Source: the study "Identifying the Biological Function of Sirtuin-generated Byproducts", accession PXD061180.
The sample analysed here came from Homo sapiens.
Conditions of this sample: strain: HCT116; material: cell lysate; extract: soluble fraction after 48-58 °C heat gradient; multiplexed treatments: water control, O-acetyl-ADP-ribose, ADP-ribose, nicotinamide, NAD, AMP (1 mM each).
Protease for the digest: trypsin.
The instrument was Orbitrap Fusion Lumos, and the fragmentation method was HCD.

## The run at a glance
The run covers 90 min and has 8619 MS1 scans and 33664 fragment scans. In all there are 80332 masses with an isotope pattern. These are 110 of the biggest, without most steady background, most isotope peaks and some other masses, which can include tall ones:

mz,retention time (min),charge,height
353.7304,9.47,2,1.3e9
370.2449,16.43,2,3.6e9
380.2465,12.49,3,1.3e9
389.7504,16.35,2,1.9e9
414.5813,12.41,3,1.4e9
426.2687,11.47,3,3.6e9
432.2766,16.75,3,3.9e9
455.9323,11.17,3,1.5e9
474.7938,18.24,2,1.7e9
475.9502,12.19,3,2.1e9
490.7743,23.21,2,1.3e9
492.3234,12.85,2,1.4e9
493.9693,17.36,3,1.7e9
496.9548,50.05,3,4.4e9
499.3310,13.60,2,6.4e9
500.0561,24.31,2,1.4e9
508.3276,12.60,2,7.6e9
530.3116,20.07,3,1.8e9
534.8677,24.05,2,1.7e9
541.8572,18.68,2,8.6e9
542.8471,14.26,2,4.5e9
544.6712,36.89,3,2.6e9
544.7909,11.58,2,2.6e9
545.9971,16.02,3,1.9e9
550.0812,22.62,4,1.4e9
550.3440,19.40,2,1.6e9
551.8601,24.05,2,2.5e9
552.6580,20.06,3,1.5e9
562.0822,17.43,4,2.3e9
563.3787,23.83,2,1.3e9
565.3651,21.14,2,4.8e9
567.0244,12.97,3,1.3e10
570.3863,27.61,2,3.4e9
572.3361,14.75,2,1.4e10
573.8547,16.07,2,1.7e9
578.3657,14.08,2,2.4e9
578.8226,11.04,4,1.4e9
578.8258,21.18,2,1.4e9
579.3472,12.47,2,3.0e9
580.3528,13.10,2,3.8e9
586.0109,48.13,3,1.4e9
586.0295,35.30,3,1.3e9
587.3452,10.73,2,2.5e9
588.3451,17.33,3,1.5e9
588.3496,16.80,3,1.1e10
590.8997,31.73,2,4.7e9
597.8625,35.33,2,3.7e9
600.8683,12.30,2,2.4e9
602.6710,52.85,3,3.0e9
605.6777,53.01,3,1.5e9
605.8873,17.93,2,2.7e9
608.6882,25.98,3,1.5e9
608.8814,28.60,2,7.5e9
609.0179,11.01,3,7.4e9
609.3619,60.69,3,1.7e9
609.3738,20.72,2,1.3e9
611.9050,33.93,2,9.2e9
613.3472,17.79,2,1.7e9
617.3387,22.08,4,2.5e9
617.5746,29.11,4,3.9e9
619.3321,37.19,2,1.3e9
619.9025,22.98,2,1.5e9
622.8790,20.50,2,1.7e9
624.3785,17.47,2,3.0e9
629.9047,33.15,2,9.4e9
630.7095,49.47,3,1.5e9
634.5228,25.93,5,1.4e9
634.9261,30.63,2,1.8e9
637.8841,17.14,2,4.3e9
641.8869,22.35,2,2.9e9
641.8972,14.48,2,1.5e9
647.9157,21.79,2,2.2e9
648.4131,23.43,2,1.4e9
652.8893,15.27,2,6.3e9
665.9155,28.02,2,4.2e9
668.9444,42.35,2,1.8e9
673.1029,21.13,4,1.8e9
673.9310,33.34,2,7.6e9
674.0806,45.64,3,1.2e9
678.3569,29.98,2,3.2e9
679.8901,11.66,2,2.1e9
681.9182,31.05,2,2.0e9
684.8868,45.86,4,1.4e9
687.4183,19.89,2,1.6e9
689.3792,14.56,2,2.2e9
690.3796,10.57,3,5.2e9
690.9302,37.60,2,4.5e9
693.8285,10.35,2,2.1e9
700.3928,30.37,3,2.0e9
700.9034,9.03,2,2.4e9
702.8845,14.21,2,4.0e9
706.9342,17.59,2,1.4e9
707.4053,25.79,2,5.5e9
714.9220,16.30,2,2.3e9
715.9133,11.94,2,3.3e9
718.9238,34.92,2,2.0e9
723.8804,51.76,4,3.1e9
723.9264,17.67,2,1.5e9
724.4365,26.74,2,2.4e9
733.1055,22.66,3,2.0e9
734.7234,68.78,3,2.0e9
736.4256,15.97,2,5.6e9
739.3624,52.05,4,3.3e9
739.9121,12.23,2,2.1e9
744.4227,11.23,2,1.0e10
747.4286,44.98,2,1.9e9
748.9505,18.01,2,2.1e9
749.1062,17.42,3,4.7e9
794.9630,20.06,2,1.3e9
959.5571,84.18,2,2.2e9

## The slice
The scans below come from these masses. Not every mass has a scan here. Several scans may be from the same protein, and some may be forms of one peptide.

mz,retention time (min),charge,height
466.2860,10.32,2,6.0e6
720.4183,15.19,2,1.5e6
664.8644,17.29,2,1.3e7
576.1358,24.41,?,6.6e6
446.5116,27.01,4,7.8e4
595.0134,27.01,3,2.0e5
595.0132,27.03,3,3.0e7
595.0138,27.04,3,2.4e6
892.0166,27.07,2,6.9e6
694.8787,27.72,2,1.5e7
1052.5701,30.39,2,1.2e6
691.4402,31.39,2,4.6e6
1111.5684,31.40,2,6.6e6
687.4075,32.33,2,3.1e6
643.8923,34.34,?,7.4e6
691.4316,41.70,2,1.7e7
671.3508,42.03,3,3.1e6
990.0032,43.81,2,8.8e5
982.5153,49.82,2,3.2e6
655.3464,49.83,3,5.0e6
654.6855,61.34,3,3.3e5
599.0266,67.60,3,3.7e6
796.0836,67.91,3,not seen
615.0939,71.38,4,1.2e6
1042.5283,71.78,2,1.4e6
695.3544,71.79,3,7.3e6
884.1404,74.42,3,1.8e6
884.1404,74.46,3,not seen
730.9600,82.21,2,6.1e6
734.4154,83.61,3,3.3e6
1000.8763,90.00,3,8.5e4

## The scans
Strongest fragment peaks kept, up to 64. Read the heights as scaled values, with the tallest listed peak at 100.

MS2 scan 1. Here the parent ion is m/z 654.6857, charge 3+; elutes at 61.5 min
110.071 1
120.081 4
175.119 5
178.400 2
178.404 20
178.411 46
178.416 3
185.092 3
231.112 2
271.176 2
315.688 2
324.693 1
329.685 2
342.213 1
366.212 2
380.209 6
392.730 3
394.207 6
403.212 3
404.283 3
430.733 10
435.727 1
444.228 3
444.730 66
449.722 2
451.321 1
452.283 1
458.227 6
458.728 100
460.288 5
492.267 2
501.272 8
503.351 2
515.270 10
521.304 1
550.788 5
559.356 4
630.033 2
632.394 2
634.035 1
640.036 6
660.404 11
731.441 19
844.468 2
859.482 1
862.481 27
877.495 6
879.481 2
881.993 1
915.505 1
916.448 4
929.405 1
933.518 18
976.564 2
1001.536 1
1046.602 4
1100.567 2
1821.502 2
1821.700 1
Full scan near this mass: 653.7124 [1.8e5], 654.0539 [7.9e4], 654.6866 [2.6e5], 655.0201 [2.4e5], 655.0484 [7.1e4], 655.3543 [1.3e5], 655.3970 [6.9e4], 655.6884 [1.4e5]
Ions assigned: imm. H 110.071 | imm. F 120.081 | y1 175.119 | y2-NH3 271.176 | b3^2 329.685 | y3-NH3 342.213 | b4^2 394.207 | b5-H2O^2 449.722 | b1 452.283 | b5^2 458.728 | y4 460.288 | b6^2 515.270 | b2 521.304 | b7^2 550.788 | y5 559.356 | y6 660.404 | y7 731.441 | y8-H2O 844.468 | y8 862.481 | y9-H2O 915.505 | b5 916.448 | y9 933.518 | y10 1046.602 | b7 1100.567
Sequences that fit:
#1 (tmtpro)-FS(-h2o)HEEIAMATVTALR, 0.80
Source protein: Fructose-bisphosphate aldolase A (ALDOA, P04075), if the peptide is right

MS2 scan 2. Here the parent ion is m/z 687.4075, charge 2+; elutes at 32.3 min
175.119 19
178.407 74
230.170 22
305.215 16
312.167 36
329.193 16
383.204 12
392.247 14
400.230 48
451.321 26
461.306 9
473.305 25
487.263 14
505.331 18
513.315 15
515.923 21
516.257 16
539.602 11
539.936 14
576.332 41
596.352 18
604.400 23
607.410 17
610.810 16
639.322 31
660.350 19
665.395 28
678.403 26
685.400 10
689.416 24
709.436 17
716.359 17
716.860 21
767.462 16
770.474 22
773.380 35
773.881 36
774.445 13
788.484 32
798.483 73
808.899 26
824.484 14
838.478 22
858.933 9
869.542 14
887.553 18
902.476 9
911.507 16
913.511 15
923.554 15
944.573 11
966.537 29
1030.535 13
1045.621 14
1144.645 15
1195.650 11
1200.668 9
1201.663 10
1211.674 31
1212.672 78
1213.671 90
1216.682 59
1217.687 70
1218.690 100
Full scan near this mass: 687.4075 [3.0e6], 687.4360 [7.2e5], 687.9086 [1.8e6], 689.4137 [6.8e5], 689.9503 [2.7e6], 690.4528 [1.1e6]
Ions assigned: y1 175.119 | intact tag 305.215 | y3-NH3 312.167 | y3 329.193 | b2 461.306 | y5 487.263 | b3 576.332 | precursor-H2O^2 678.403 | y7 685.400 | b4 689.416 | b5-H2O 770.474 | b5 788.484 | y8 798.483 | b6-H2O 869.542 | b6 887.553 | y9 913.511 | b7 944.573 | b8 1045.621
Sequences that fit:
#1 (tmtpro)-GVDIVVGTPGR, 0.99
Source protein: ATP-dependent RNA helicase DDX1 (DDX1, Q92499)

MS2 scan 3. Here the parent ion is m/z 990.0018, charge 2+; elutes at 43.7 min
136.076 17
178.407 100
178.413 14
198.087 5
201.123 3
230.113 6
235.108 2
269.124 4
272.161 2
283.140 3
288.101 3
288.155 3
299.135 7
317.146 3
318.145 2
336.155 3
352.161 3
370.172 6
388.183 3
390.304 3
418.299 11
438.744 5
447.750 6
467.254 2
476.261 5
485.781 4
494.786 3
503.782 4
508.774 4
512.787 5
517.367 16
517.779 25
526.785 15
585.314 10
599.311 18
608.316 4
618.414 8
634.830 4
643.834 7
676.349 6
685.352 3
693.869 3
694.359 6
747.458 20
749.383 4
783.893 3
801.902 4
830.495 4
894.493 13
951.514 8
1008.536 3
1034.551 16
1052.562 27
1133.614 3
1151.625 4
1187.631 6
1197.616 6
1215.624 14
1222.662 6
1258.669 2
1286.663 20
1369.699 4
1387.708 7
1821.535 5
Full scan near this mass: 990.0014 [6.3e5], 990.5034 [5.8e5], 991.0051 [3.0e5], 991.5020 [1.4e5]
Ions assigned: imm. Y 136.076 | int SAL 272.161 | y3-H2O 288.155 | int TQS-H2O 299.135 | int TQS 317.146 | int TYA-H2O 318.145 | int TYA 336.155 | int ATQS 388.183 | a1 390.304 | b1 418.299 | b2 517.367 | b3 618.414 | b4 747.458 | b5-CH4SO 830.495 | b5 894.493 | b6 951.514 | b7-H2O 1034.551 | b7 1052.562 | b8-CH4SO 1151.625 | a8 1187.631 | b8-H2O 1197.616 | b8 1215.624 | b9-CH4SO 1222.662 | a9 1258.669 | b9 1286.663 | b10-H2O 1369.699 | b10 1387.708
Sequences that fit:
#1 (tmtpro)-LVTEM(ox)GTYATQSALSS, 0.99
Source protein: Coatomer subunit beta (COPB1, P53618)

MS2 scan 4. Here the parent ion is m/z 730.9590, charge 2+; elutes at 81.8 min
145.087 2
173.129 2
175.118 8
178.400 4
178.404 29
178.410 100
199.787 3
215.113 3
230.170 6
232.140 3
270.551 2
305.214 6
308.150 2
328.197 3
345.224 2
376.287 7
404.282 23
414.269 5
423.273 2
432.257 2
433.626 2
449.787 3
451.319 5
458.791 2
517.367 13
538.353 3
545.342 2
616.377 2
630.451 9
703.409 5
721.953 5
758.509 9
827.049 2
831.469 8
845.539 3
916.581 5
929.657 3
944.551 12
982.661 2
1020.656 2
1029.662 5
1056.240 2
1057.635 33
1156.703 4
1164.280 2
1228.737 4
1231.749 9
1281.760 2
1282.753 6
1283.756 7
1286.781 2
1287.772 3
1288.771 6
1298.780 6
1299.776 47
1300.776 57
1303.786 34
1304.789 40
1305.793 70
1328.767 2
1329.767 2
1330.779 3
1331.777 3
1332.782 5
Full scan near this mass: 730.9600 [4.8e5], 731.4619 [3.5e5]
Ions assigned: y1 175.118 | y2-NH3 215.113 | y2 232.140 | intact tag 305.214 | y3-NH3 328.197 | y3 345.224 | a1 376.287 | b1 404.282 | y4 432.257 | b2 517.367 | y5 545.342 | y6 616.377 | b3 630.451 | y7 703.409 | precursor-H2O^2 721.953 | b4 758.509 | y8 831.469 | b5 845.539 | b6 916.581 | y9 944.551 | b7 1029.662 | y10 1057.635
Sequences that fit:
#1 (tmtpro)-VLLQSALSLGR, 0.99
Source protein: RUN and FYVE domain-containing protein 1 (RUFY1, Q96T51)

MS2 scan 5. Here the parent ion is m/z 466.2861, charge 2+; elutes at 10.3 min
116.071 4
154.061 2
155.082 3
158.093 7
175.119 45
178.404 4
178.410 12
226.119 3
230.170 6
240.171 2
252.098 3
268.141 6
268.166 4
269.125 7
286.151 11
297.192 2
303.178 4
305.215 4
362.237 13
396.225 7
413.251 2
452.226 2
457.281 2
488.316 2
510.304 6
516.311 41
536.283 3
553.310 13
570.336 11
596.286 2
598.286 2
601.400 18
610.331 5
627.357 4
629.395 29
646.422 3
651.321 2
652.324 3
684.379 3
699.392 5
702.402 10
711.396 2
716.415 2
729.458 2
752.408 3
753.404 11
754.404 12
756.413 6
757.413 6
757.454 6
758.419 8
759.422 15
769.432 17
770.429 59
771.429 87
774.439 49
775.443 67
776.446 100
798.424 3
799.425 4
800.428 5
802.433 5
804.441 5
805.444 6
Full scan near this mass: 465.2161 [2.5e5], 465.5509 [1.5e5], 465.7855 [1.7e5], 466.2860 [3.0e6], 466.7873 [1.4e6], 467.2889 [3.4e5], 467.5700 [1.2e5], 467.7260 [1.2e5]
Ions assigned: y1-NH3 158.093 | y1 175.119 | int PGL 268.166 | y3-NH3 286.151 | y3 303.178 | intact tag 305.215 | b1 362.237 | int PGLGA 396.225 | precursor-H2O^2 457.281 | a3 488.316 | b3 516.311 | y6-NH3 553.310 | y6 570.336 | a4 601.400 | b4 629.395 | a6 729.458 | b6 757.454
Sequences that fit:
#1 (tmtpro)-GPGLGAR, 0.60
Source protein: Atos homolog protein B (ATOSB, Q7L5A3), if the peptide is right

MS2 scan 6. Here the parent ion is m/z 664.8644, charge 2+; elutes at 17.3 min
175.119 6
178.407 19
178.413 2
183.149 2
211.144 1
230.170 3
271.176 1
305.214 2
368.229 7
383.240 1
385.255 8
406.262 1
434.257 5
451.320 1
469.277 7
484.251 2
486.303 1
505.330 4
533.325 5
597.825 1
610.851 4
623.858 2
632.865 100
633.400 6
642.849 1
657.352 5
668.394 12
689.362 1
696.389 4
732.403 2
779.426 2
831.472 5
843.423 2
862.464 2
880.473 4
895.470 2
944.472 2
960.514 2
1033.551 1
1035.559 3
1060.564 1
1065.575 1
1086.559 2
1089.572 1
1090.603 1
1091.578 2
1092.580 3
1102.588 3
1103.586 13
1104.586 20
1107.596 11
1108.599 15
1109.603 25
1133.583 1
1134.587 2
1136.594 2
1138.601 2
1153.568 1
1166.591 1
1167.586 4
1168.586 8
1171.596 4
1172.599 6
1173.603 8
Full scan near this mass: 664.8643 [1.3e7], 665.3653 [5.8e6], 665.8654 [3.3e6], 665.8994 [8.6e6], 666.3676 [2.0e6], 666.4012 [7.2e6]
Ions assigned: y1 175.119 | y2-NH3 271.176 | intact tag 305.214 | y3-NH3 368.229 | y3 385.255 | a1 406.262 | b1 434.257 | y4-NH3 469.277 | y4 486.303 | a2 505.330 | b2 533.325 | precursor-CH4SO^2 632.865 | a3 668.394 | b3 696.389 | y6-CH4SO 732.403 | b4-CH4SO 779.426 | y7-CH4SO 831.472 | b4 843.423 | b5-CH4SO 880.473 | y7 895.470 | b5 944.472 | b7-CH4SO 1090.603 | b7-H2O 1136.594
Sequences that fit:
#1 (tmtpro)-EVYM(ox)TPLR, 0.99
Source protein: Condensin complex subunit 3 (NCAPG, Q9BPX3)

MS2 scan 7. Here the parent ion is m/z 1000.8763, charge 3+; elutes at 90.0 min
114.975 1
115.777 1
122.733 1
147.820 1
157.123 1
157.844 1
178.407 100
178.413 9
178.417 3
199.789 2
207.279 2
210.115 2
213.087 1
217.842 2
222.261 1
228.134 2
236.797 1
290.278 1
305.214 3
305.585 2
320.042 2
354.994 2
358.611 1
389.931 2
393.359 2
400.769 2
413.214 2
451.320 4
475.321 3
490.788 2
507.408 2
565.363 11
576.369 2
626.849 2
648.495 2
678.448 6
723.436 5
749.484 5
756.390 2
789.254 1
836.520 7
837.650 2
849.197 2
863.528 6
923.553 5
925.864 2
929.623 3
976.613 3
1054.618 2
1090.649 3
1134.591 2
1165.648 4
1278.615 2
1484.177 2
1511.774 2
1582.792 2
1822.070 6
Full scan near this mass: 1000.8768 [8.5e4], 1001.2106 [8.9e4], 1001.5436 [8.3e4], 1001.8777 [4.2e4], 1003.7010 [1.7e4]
Ions assigned: intact tag 305.214 | int NLNA 413.214 | y1 451.320 | b2 475.321 | y2 565.363 | b3 576.369 | y3 678.448 | b4 723.436 | y4 749.484 | b5 836.520 | y5 863.528 | b6 923.553 | y6 976.613 | y7 1090.649 | b9 1165.648
Sequences that fit:
#1 (tmtpro)-GITFLSGGQSEEEASINLNAINK(tmtpro), 0.99
Source protein: Fructose-bisphosphate aldolase A (ALDOA, P04075)

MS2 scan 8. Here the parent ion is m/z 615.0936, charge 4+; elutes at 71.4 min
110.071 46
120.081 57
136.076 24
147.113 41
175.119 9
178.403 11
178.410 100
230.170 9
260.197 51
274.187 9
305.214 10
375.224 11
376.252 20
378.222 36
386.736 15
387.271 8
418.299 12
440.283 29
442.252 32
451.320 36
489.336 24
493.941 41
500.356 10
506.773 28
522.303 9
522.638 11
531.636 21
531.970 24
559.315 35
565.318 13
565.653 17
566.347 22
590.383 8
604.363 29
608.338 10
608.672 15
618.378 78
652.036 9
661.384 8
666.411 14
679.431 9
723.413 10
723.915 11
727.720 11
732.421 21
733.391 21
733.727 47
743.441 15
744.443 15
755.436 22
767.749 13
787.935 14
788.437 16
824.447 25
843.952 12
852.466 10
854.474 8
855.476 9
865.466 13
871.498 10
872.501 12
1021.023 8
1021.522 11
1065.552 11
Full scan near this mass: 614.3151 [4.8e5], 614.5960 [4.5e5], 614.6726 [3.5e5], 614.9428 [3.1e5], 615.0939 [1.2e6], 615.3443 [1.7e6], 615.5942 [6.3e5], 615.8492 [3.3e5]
Ions assigned: imm. H 110.071 | imm. F 120.081 | imm. Y 136.076 | intact tag 305.214 | b1 376.252 | b4^2 378.222 | b5^2 442.252 | y1 451.320 | b2 489.336 | b6^2 506.773 | a3 590.383 | b3 618.378 | y3 679.431 | y9^2 723.413 | y9^2 13C 723.915 | b4 755.436 | y10^2 787.935 | y10^2 13C 788.437
Sequences that fit:
#1 (tmtpro)-ALEHQEYITFLEDLK(tmtpro), 0.95
Source protein: Complement component 1 Q subcomponent-binding protein, mitochondrial (C1QBP, Q07021)

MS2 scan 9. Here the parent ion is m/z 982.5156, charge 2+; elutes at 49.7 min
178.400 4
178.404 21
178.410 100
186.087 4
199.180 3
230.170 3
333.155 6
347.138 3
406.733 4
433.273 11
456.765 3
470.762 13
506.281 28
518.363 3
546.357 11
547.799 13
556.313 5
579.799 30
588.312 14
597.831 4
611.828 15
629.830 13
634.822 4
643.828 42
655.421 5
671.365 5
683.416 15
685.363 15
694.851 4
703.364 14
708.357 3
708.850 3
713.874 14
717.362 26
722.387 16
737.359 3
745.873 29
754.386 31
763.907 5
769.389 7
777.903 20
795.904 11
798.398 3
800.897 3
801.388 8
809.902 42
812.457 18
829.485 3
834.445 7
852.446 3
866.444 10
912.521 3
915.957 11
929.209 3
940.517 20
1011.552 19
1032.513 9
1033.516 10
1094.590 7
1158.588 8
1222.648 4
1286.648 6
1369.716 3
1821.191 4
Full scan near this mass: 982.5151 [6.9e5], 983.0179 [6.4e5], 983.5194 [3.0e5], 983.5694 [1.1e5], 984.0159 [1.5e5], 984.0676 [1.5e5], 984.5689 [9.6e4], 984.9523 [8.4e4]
Ions assigned: int GQ 186.087 | int QFG 333.155 | int QAM(ox) 347.138 | b1 433.273 | a2 518.363 | b2 546.357 | b7^2 579.799 | b8-H2O^2 634.822 | b8^2 643.828 | a3 655.421 | b3 683.416 | b9-H2O^2 708.357 | b9-NH3^2 708.850 | b9^2 717.362 | b10-NH3^2 737.359 | b10^2 745.873 | b11-H2O^2 800.897 | b11-NH3^2 801.388 | b11^2 809.902 | b4 812.457 | b12^2 866.444 | a5 912.521 | b5 940.517 | b6 1011.552 | b7-CH4SO 1094.590 | b7 1158.588 | b8-CH4SO 1222.648 | b8 1286.648 | b9-CH4SO 1369.716
Sequences that fit:
#1 (tmtpro)-QLHEQAM(ox)QFGQLLT, 0.99
Source protein: Dynactin subunit 2 (DCTN2, Q13561)

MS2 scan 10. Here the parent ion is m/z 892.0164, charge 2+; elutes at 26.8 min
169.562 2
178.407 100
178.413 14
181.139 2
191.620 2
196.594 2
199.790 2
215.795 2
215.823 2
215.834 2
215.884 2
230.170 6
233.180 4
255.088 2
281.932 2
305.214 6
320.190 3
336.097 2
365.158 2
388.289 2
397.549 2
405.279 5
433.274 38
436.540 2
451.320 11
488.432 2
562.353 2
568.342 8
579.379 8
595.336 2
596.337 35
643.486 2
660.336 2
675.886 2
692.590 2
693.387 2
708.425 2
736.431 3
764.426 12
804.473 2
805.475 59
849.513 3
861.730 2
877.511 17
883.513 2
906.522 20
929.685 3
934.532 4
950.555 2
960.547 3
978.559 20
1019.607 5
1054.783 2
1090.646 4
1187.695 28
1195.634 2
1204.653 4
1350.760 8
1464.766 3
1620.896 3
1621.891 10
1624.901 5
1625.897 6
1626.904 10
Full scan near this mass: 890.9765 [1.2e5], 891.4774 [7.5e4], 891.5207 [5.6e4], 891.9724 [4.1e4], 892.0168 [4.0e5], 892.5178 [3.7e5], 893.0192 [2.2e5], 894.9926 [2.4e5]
Ions assigned: intact tag 305.214 | a1 405.279 | b1 433.274 | y1 451.320 | y2-NH3 562.353 | a2 568.342 | y2 579.379 | b2 596.337 | y9^2 675.886 | b3 693.387 | y3 708.425 | a4 736.431 | b4 764.426 | y4 805.475 | a5 849.513 | b5 877.511 | y5 906.522 | b6-H2O 960.547 | b6 978.559 | y6 1019.607 | y7 1090.646 | y8 1187.695 | b8 1204.653 | y9 1350.760
Sequences that fit:
#1 (tmtpro)-QYPALTPEQK(tmtpro), 0.99
Source protein: Fructose-bisphosphate aldolase A (ALDOA, P04075)

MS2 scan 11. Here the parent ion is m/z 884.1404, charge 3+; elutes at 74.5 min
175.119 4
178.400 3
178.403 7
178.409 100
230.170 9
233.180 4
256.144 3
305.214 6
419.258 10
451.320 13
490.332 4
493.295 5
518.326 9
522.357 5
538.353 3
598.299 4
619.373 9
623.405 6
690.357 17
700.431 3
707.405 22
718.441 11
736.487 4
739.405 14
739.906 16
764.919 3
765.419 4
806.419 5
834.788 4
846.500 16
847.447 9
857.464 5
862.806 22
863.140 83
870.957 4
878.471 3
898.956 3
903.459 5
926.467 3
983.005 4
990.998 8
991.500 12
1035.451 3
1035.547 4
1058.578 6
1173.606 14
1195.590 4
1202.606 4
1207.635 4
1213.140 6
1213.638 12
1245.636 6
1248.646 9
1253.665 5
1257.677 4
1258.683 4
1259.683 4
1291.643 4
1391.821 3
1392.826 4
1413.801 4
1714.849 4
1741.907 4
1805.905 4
Ions assigned: intact tag 305.214 | b1 419.258 | y1 451.320 | a2 490.332 | b2 518.326 | y2 522.357 | b3 619.373 | y3 623.405 | b4-H2O 700.431 | b4 718.441 | y4 736.487 | b5 846.500 | precursor-CH4SO^3 862.806 | precursor-NH3^3 878.471 | b7 1058.578 | b8 1195.590 | y10-CH4SO 1391.821 | y10-CH4SO 13C 1392.826
Sequences that fit:
#1 (tmtpro)-NVTVQPDDPISFM(ox)QLTAK(tmtpro) + a sodium ion in place of a proton (+21.982 Da) (site open), 0.90
Source protein: Coatomer subunit beta (COPB1, P53618)

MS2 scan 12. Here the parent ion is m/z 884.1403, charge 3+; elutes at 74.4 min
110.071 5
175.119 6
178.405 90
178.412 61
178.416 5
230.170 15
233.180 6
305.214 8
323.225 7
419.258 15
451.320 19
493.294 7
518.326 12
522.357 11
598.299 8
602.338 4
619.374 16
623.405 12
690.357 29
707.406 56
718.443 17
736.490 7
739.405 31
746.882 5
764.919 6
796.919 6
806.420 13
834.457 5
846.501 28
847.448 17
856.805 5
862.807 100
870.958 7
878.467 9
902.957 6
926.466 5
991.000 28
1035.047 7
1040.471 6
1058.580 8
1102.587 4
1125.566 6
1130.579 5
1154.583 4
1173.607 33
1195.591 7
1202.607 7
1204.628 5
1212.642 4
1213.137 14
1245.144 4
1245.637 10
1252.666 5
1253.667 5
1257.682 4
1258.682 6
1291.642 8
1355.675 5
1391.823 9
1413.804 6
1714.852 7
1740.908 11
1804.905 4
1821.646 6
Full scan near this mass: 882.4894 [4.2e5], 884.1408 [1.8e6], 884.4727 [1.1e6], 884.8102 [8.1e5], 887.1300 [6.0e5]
Ions assigned: nothing assigned
Sequences that fit: no reliable match

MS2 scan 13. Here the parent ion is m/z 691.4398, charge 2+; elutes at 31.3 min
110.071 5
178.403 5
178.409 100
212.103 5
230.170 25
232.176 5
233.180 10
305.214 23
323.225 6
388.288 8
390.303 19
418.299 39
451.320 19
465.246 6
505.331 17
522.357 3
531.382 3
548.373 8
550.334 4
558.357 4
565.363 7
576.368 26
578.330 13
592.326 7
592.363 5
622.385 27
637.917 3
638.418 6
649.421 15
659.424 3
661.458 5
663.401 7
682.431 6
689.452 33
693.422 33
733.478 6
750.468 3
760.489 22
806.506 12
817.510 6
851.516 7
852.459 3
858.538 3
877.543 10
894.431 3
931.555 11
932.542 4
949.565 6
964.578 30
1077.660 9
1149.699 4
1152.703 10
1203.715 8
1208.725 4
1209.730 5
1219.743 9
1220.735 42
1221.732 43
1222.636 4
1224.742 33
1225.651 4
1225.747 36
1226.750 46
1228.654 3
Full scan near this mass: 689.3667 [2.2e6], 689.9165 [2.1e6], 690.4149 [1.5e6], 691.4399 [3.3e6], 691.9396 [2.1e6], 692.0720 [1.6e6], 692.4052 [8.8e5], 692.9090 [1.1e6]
Ions assigned: intact tag 305.214 | a1 390.303 | b1 418.299 | y1 451.320 | b2 505.331 | a3 548.373 | b3-H2O 558.357 | y2 565.363 | b3 576.368 | y3 622.385 | a4 661.458 | precursor-H2O^2 682.431 | b4 689.452 | y4 693.422 | b5 760.489 | y5 806.506 | b6 817.510 | y6 877.543 | b7 931.555 | y7 964.578
Sequences that fit:
#1 (tmtpro)-LSAIAGNK(tmtpro), 0.99
Source protein: Rho GTPase-activating protein 32 (ARHGAP32, A7KAX9)

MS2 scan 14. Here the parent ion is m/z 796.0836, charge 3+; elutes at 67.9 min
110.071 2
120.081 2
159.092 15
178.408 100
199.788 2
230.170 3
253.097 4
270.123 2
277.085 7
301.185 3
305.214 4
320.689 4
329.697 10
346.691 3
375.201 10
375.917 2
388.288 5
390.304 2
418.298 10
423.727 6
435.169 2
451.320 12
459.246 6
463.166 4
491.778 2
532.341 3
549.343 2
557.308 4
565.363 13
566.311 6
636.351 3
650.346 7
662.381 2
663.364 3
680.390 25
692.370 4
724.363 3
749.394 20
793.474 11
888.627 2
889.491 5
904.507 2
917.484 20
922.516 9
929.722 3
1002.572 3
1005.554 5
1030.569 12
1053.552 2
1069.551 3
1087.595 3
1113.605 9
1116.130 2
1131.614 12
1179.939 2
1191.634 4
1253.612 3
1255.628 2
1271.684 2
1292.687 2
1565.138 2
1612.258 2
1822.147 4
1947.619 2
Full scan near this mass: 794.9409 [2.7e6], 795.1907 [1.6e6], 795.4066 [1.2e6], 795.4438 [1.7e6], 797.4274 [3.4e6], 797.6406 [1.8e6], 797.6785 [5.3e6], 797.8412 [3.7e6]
Ions assigned: imm. W 159.092 | int M(ox)E 277.085 | intact tag 305.214 | a1 390.304 | b1 418.298 | int TWM(ox) 435.169 | y1 451.320 | int WM(ox)E 463.166 | b2 532.341 | y2 565.363 | y3-H2O 662.381 | y3-NH3 663.364 | y3 680.390 | b3 692.370 | b4 749.394 | y4 793.474 | a6 889.491 | y5-H2O 904.507 | b6 917.484 | y5 922.516 | a7 1002.572 | y6-CH4SO 1005.554 | b7 1030.569 | y6 1069.551 | b8-H2O 1113.605 | b8 1131.614 | y7-CH4SO 1191.634 | y7 1255.628 | y8-CH4SO 1292.687
Sequences that fit:
#1 (tmtpro)-INC(cam)GPALTWM(ox)EIDNK(tmtpro), 0.99
Source protein: Rho GTPase-activating protein 32 (ARHGAP32, A7KAX9)

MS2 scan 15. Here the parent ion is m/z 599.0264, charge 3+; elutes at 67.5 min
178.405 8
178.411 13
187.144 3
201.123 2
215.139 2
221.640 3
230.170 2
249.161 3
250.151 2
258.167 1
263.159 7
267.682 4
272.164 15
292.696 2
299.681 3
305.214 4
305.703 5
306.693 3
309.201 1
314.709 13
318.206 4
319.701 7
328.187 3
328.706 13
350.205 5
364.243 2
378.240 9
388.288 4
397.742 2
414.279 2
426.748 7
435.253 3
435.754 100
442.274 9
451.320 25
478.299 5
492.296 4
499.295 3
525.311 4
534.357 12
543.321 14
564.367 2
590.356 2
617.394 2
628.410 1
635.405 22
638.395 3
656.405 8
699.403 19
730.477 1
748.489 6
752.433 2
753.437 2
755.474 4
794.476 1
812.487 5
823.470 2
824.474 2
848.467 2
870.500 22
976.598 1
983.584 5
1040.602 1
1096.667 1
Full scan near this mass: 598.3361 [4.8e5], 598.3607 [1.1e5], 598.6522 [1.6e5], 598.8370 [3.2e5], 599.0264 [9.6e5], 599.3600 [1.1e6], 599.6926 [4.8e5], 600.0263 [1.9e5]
Ions assigned: int TI-CO 187.144 | int TI 215.139 | b1^2 221.640 | b2-H2O^2 263.159 | y2-CH4SO^2 267.682 | b2^2 272.164 | y2^2 299.681 | intact tag 305.214 | y3-CH4SO^2 318.206 | b3-H2O^2 319.701 | int IVD 328.187 | b3^2 328.706 | y3^2 350.205 | b4^2 378.240 | y4-H2O^2 397.742 | a1 414.279 | b5-H2O^2 426.748 | b5^2 435.754 | b1 442.274 | y1 451.320 | b6^2 492.296 | b2-H2O 525.311 | y2-CH4SO 534.357 | b2 543.321 | b8-H2O^2 590.356 | a3 628.410 | y3-CH4SO 635.405 | b3-H2O 638.395 | b3 656.405 | y3 699.403 | y4-CH4SO 748.489 | b4 755.474 | y4-H2O 794.476 | y4 812.487 | b5 870.500 | y6-CH4SO 976.598 | b6 983.584 | y6 1040.602 | b7 1096.667
Sequences that fit:
#1 (tmtpro)-HTIVDILTM(ox)K(tmtpro), 0.99
Source protein: Cytoskeleton-associated protein 2 (CKAP2, Q8WWK9)

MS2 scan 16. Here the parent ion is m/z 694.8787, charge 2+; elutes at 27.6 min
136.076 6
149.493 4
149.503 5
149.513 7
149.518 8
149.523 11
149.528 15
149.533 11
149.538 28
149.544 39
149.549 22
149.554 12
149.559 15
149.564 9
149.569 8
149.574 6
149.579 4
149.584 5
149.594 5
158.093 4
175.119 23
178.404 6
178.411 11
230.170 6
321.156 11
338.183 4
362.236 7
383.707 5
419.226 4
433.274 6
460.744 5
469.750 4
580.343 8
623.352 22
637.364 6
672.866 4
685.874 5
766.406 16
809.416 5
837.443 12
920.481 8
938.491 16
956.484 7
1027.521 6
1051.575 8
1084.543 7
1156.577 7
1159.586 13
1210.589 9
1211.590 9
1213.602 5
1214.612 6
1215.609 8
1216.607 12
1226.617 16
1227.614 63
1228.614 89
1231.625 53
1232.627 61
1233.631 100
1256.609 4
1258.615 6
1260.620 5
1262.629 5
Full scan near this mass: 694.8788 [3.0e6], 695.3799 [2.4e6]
Ions assigned: imm. Y 136.076 | y1-NH3 158.093 | y1 175.119 | y2-NH3 321.156 | y2 338.183 | b1 362.236 | b2 433.274 | b3 580.343 | y5 623.352 | b4 637.364 | precursor-H2O^2 685.874 | b5 766.406 | y7 809.416 | b6 837.443 | b7-H2O 920.481 | b7 938.491 | y8 956.484 | y9 1027.521 | b8 1051.575
Sequences that fit:
#1 (tmtpro)-GAFGEATLYR, 0.99
Source protein: Serine/threonine-protein kinase Nek9 (NEK9, Q8TD19)

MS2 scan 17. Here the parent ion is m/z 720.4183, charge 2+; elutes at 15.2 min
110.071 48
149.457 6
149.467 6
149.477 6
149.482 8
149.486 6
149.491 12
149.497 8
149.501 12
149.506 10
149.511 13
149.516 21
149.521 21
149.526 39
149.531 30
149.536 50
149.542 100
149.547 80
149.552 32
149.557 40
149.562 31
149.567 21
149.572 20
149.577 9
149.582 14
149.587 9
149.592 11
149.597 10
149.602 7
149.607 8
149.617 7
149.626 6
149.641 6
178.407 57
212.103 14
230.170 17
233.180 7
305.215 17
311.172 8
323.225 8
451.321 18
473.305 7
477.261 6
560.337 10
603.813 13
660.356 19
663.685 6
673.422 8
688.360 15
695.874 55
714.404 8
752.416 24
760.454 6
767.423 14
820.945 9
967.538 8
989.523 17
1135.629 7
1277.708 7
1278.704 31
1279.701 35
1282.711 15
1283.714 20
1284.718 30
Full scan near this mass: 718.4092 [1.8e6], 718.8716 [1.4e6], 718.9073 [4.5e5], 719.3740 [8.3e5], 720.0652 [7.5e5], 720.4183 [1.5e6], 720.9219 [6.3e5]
Ions assigned: intact tag 305.215 | y1 451.321 | b2 473.305 | b3 560.337 | b4 673.422 | b5 760.454 | y4 767.423 | y6 967.538 | b7 989.523
Sequences that fit:
#1 (tmtpro)-PASLSNDK(tmtpro), 0.60
Source protein: Cytoskeleton-associated protein 2 (CKAP2, Q8WWK9), if the peptide is right

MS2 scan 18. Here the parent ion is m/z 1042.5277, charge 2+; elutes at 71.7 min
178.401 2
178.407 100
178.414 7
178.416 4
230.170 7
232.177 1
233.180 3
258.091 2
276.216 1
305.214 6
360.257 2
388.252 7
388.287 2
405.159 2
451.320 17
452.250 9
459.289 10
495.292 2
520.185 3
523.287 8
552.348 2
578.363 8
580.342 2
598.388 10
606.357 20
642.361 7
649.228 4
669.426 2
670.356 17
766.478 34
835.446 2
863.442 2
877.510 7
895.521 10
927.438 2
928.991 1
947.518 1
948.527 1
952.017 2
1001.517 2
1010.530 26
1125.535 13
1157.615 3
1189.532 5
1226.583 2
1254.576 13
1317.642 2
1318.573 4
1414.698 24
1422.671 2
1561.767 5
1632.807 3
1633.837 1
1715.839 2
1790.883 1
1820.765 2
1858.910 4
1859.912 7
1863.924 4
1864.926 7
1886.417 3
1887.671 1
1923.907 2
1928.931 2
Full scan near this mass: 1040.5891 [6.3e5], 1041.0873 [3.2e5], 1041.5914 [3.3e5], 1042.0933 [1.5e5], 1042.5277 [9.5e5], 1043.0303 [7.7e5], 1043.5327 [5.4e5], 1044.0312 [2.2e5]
Ions assigned: int PC(cam) 258.091 | intact tag 305.214 | int FPC(cam) 405.159 | y1 451.320 | b1 452.250 | b2-CH4SO 459.289 | a2 495.292 | int PC(cam)FD 520.185 | b2 523.287 | y2 598.388 | b3-CH4SO 606.357 | a3 642.361 | int PC(cam)FDE 649.228 | y3 669.426 | b3 670.356 | y4 766.478 | b5-CH4SO 863.442 | y5-H2O 877.510 | y5 895.521 | b5 927.438 | precursor-CH4SO^2 1010.530 | b7-CH4SO 1125.535 | y7 1157.615 | b7 1189.532 | b8-CH4SO 1254.576 | y8 1317.642 | b8 1318.573 | y9 1414.698 | b10-CH4SO 1422.671 | y10 1561.767 | y11 1632.807
Sequences that fit:
#1 (tmtpro)-M(ox)AFPC(cam)FDEPAFK(tmtpro), 0.99
Source protein: Endoplasmic reticulum aminopeptidase 1 (ERAP1, Q9NZ08)

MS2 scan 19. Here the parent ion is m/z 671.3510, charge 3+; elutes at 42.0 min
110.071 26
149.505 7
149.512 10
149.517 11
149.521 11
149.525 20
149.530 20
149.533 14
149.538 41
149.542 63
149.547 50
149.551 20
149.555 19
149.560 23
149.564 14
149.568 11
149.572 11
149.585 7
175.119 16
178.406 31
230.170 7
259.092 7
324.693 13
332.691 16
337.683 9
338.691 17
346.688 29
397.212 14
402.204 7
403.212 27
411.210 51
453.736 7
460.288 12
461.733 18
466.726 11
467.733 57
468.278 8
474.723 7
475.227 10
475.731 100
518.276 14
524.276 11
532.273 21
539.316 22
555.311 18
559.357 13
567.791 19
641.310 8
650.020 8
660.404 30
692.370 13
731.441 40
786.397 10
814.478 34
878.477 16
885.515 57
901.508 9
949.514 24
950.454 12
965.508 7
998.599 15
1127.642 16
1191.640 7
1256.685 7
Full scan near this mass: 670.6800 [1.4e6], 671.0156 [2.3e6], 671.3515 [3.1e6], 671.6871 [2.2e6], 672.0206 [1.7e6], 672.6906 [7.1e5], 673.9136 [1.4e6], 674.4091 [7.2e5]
Ions assigned: imm. H 110.071 | y1 175.119 | b3-H2O^2 337.683 | b3^2 346.688 | b4-H2O^2 402.204 | b4^2 411.210 | y4 460.288 | b5-H2O^2 466.726 | b5^2 475.731 | b6^2 532.273 | b2 539.316 | y5 559.357 | b7^2 567.791 | b8^2 641.310 | precursor-CH4SO^3 650.020 | y6 660.404 | b3 692.370 | y7 731.441 | y8-CH4SO 814.478 | y8 878.477 | y9-CH4SO 885.515 | y9 949.514 | b5 950.454 | y10-CH4SO 998.599 | y11-CH4SO 1127.642 | y11 1191.640 | y12-CH4SO 1256.685
Sequences that fit:
#1 (tmtpro)-FSH(ox)EEIAM(ox)ATVTALR, 0.45
Source protein: Fructose-bisphosphate aldolase A (ALDOA, P04075), if the peptide is right

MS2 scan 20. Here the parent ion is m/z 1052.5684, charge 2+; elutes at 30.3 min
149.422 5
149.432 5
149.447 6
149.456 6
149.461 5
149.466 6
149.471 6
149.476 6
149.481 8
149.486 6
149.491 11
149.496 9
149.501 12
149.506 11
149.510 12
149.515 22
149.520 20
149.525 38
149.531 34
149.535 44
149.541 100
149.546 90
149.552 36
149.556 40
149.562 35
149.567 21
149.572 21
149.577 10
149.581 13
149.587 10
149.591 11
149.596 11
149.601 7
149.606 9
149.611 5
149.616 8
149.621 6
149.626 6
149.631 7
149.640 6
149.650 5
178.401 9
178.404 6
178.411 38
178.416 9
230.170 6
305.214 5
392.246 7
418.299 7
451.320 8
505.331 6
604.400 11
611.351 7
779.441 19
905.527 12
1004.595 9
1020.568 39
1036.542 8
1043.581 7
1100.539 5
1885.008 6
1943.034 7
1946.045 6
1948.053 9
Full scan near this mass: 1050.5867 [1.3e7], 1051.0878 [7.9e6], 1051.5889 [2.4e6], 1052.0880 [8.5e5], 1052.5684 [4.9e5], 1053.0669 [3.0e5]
Ions assigned: intact tag 305.214 | b1 392.246 | y1 451.320 | b2 505.331 | b3 604.400 | y2 611.351 | y4 779.441 | b6 905.527 | b7 1004.595 | precursor-CH4SO^2 1020.568 | y7-CH4SO 1036.542 | y7 1100.539
Sequences that fit:
#1 (tmtpro)-SIVTAEVSSM(ox)PAC(cam)K(tmtpro), 0.90
Source protein: Trafficking protein particle complex subunit 6B (TRAPPC6B, Q86SZ2)

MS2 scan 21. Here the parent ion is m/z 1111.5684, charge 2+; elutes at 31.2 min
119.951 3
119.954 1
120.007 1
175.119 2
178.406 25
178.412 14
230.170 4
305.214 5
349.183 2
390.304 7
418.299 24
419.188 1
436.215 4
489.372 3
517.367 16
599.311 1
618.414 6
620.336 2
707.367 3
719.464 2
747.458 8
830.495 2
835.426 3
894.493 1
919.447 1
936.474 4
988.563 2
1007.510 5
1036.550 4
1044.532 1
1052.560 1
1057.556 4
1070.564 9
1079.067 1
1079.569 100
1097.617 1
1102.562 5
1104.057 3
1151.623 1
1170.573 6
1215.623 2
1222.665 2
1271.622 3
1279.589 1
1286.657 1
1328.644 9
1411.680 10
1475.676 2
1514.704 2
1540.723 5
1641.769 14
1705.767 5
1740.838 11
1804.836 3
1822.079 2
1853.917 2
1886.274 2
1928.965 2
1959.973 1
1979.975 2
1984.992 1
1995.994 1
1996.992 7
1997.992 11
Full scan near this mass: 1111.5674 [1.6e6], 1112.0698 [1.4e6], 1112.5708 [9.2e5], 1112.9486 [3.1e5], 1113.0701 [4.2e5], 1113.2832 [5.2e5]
Compared with scan 3, the neutral mass is about 243.13 Da heavier. The peaks in common include scan 3's b1, b2, b3, b4, b5, b7, b8 and b9.
Ions assigned: y1 175.119 | intact tag 305.214 | y3 349.183 | a1 390.304 | b1 418.299 | y4-NH3 419.188 | y4 436.215 | a2 489.372 | b2 517.367 | b3 618.414 | y6 620.336 | y7 707.367 | a4 719.464 | b4 747.458 | b5-CH4SO 830.495 | y8 835.426 | b5 894.493 | y9-NH3 919.447 | y9 936.474 | b7-CH4SO 988.563 | y10 1007.510 | b7 1052.560 | precursor-CH4SO^2 1079.569 | precursor-H2O^2 1102.562 | b8-CH4SO 1151.623 | y11 1170.573 | b8 1215.623 | b9-CH4SO 1222.665 | y12 1271.622 | b9 1286.657 | y13 1328.644 | y14-CH4SO 1411.680 | y14 1475.676 | y15-CH4SO 1540.723 | y16-CH4SO 1641.769 | y16 1705.767 | y17-CH4SO 1740.838 | y17 1804.836
Sequences that fit:
#1 (tmtpro)-LVTEM(ox)GTYATQSALSSSR, 0.99
Source protein: Coatomer subunit beta (COPB1, P53618)

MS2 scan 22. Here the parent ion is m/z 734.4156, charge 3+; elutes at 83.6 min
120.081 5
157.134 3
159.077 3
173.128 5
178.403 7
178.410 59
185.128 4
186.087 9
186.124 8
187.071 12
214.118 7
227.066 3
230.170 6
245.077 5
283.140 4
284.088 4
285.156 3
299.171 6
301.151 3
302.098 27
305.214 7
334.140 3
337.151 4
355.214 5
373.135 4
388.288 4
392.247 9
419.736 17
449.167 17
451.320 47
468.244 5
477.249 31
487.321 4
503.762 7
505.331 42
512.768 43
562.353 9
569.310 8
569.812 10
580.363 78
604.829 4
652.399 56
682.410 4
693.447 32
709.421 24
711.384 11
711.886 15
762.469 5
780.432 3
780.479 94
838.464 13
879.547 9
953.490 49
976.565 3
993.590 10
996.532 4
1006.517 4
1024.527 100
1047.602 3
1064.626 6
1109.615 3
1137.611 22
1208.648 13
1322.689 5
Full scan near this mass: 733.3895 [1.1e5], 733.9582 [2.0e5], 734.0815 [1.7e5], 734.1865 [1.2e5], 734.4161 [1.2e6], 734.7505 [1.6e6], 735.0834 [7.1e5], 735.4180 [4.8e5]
Ions assigned: imm. F 120.081 | int AL-CO 157.134 | int GE-CO 159.077 | int AL 185.128 | int AN 186.087 | int NV-CO 186.124 | int GE 187.071 | int NV 214.118 | int ED-H2O 227.066 | int ED 245.077 | int NVS-H2O 283.140 | int GED-H2O 284.088 | int ANV 285.156 | int LAN 299.171 | int NVS 301.151 | int GED 302.098 | intact tag 305.214 | int FGE 334.140 | int GEDA 373.135 | b1 392.247 | int FGED 449.167 | y1 451.320 | b2-H2O 487.321 | b2 505.331 | y2-H2O 562.353 | y2 580.363 | b3 652.399 | y3 693.447 | b4 709.421 | y4-H2O 762.469 | y4 780.479 | b5 838.464 | y5 879.547 | b6 953.490 | y6-NH3 976.565 | y6 993.590 | a7 996.532 | b7-H2O 1006.517 | b7 1024.527 | y7-NH3 1047.602 | y7 1064.626 | a8 1109.615 | b8 1137.611 | b9 1208.648 | b10 1322.689
Sequences that fit:
#1 (tmtpro)-SIFGEDALANVSIEK(tmtpro), 0.99
Source protein: Coatomer subunit beta (COPB1, P53618)

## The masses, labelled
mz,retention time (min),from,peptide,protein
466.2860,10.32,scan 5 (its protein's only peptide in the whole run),(tmtpro)-GPGLGAR (uncertain),"ATOSB, if the peptide is right (rests on one peptide)"
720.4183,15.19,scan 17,(tmtpro)-PASLSNDK(tmtpro) (uncertain),"CKAP2, if the peptide is right"
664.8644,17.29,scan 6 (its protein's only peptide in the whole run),(tmtpro)-EVYM(ox)TPLR,NCAPG (rests on one peptide)
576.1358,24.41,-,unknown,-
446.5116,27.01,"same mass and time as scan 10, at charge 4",(tmtpro)-QYPALTPEQK(tmtpro),ALDOA
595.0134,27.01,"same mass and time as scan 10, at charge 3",(tmtpro)-QYPALTPEQK(tmtpro),ALDOA
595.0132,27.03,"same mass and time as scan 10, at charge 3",(tmtpro)-QYPALTPEQK(tmtpro),ALDOA
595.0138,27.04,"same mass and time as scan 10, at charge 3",(tmtpro)-QYPALTPEQK(tmtpro),ALDOA
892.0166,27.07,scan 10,(tmtpro)-QYPALTPEQK(tmtpro),ALDOA
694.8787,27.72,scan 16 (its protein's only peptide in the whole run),(tmtpro)-GAFGEATLYR,NEK9 (rests on one peptide)
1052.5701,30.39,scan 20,(tmtpro)-SIVTAEVSSM(ox)PAC(cam)K(tmtpro),TRAPPC6B
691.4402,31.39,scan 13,(tmtpro)-LSAIAGNK(tmtpro),ARHGAP32
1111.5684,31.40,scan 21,(tmtpro)-LVTEM(ox)GTYATQSALSSSR,COPB1
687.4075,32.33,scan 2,(tmtpro)-GVDIVVGTPGR,DDX1
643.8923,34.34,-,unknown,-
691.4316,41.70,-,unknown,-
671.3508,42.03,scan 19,(tmtpro)-FSH(ox)EEIAM(ox)ATVTALR (only a guess),"ALDOA, if the peptide is right"
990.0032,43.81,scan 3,(tmtpro)-LVTEM(ox)GTYATQSALSS,COPB1
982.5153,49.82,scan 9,(tmtpro)-QLHEQAM(ox)QFGQLLT,DCTN2
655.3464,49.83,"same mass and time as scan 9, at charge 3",(tmtpro)-QLHEQAM(ox)QFGQLLT,DCTN2
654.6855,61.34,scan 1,(tmtpro)-FS(-h2o)HEEIAMATVTALR (uncertain),"ALDOA, if the peptide is right"
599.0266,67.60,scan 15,(tmtpro)-HTIVDILTM(ox)K(tmtpro),CKAP2
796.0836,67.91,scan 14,(tmtpro)-INC(cam)GPALTWM(ox)EIDNK(tmtpro),ARHGAP32
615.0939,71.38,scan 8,(tmtpro)-ALEHQEYITFLEDLK(tmtpro),C1QBP
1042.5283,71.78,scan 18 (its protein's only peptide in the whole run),(tmtpro)-M(ox)AFPC(cam)FDEPAFK(tmtpro),ERAP1 (rests on one peptide)
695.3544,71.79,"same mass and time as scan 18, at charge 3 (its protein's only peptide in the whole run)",(tmtpro)-M(ox)AFPC(cam)FDEPAFK(tmtpro),ERAP1 (rests on one peptide)
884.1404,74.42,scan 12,unknown,-
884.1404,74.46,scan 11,"(tmtpro)-NVTVQPDDPISFM(ox)QLTAK(tmtpro) plus a sodium ion in place of a proton (+21.982 Da), site not determined",COPB1
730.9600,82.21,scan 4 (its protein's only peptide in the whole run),(tmtpro)-VLLQSALSLGR,RUFY1 (rests on one peptide)
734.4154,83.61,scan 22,(tmtpro)-SIFGEDALANVSIEK(tmtpro),COPB1
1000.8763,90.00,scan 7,(tmtpro)-GITFLSGGQSEEEASINLNAINK(tmtpro),ALDOA

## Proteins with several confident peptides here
- Scans 3, 11, 21 and 22: 4 peptides of Coatomer subunit beta (COPB1, P53618). These scans cover residues 514-531, 662-679 and 899-913 of its 953 residues.
- Scans 7 and 10: 2 peptides of Fructose-bisphosphate aldolase A (ALDOA, P04075). These scans cover residues 4-13 and 267-289 of its 364 residues. Scans 1 and 19 may belong here too.
- Scans 13 and 14: 2 peptides of Rho GTPase-activating protein 32 (ARHGAP32, A7KAX9). These scans cover residues 222-244 of its 2087 residues.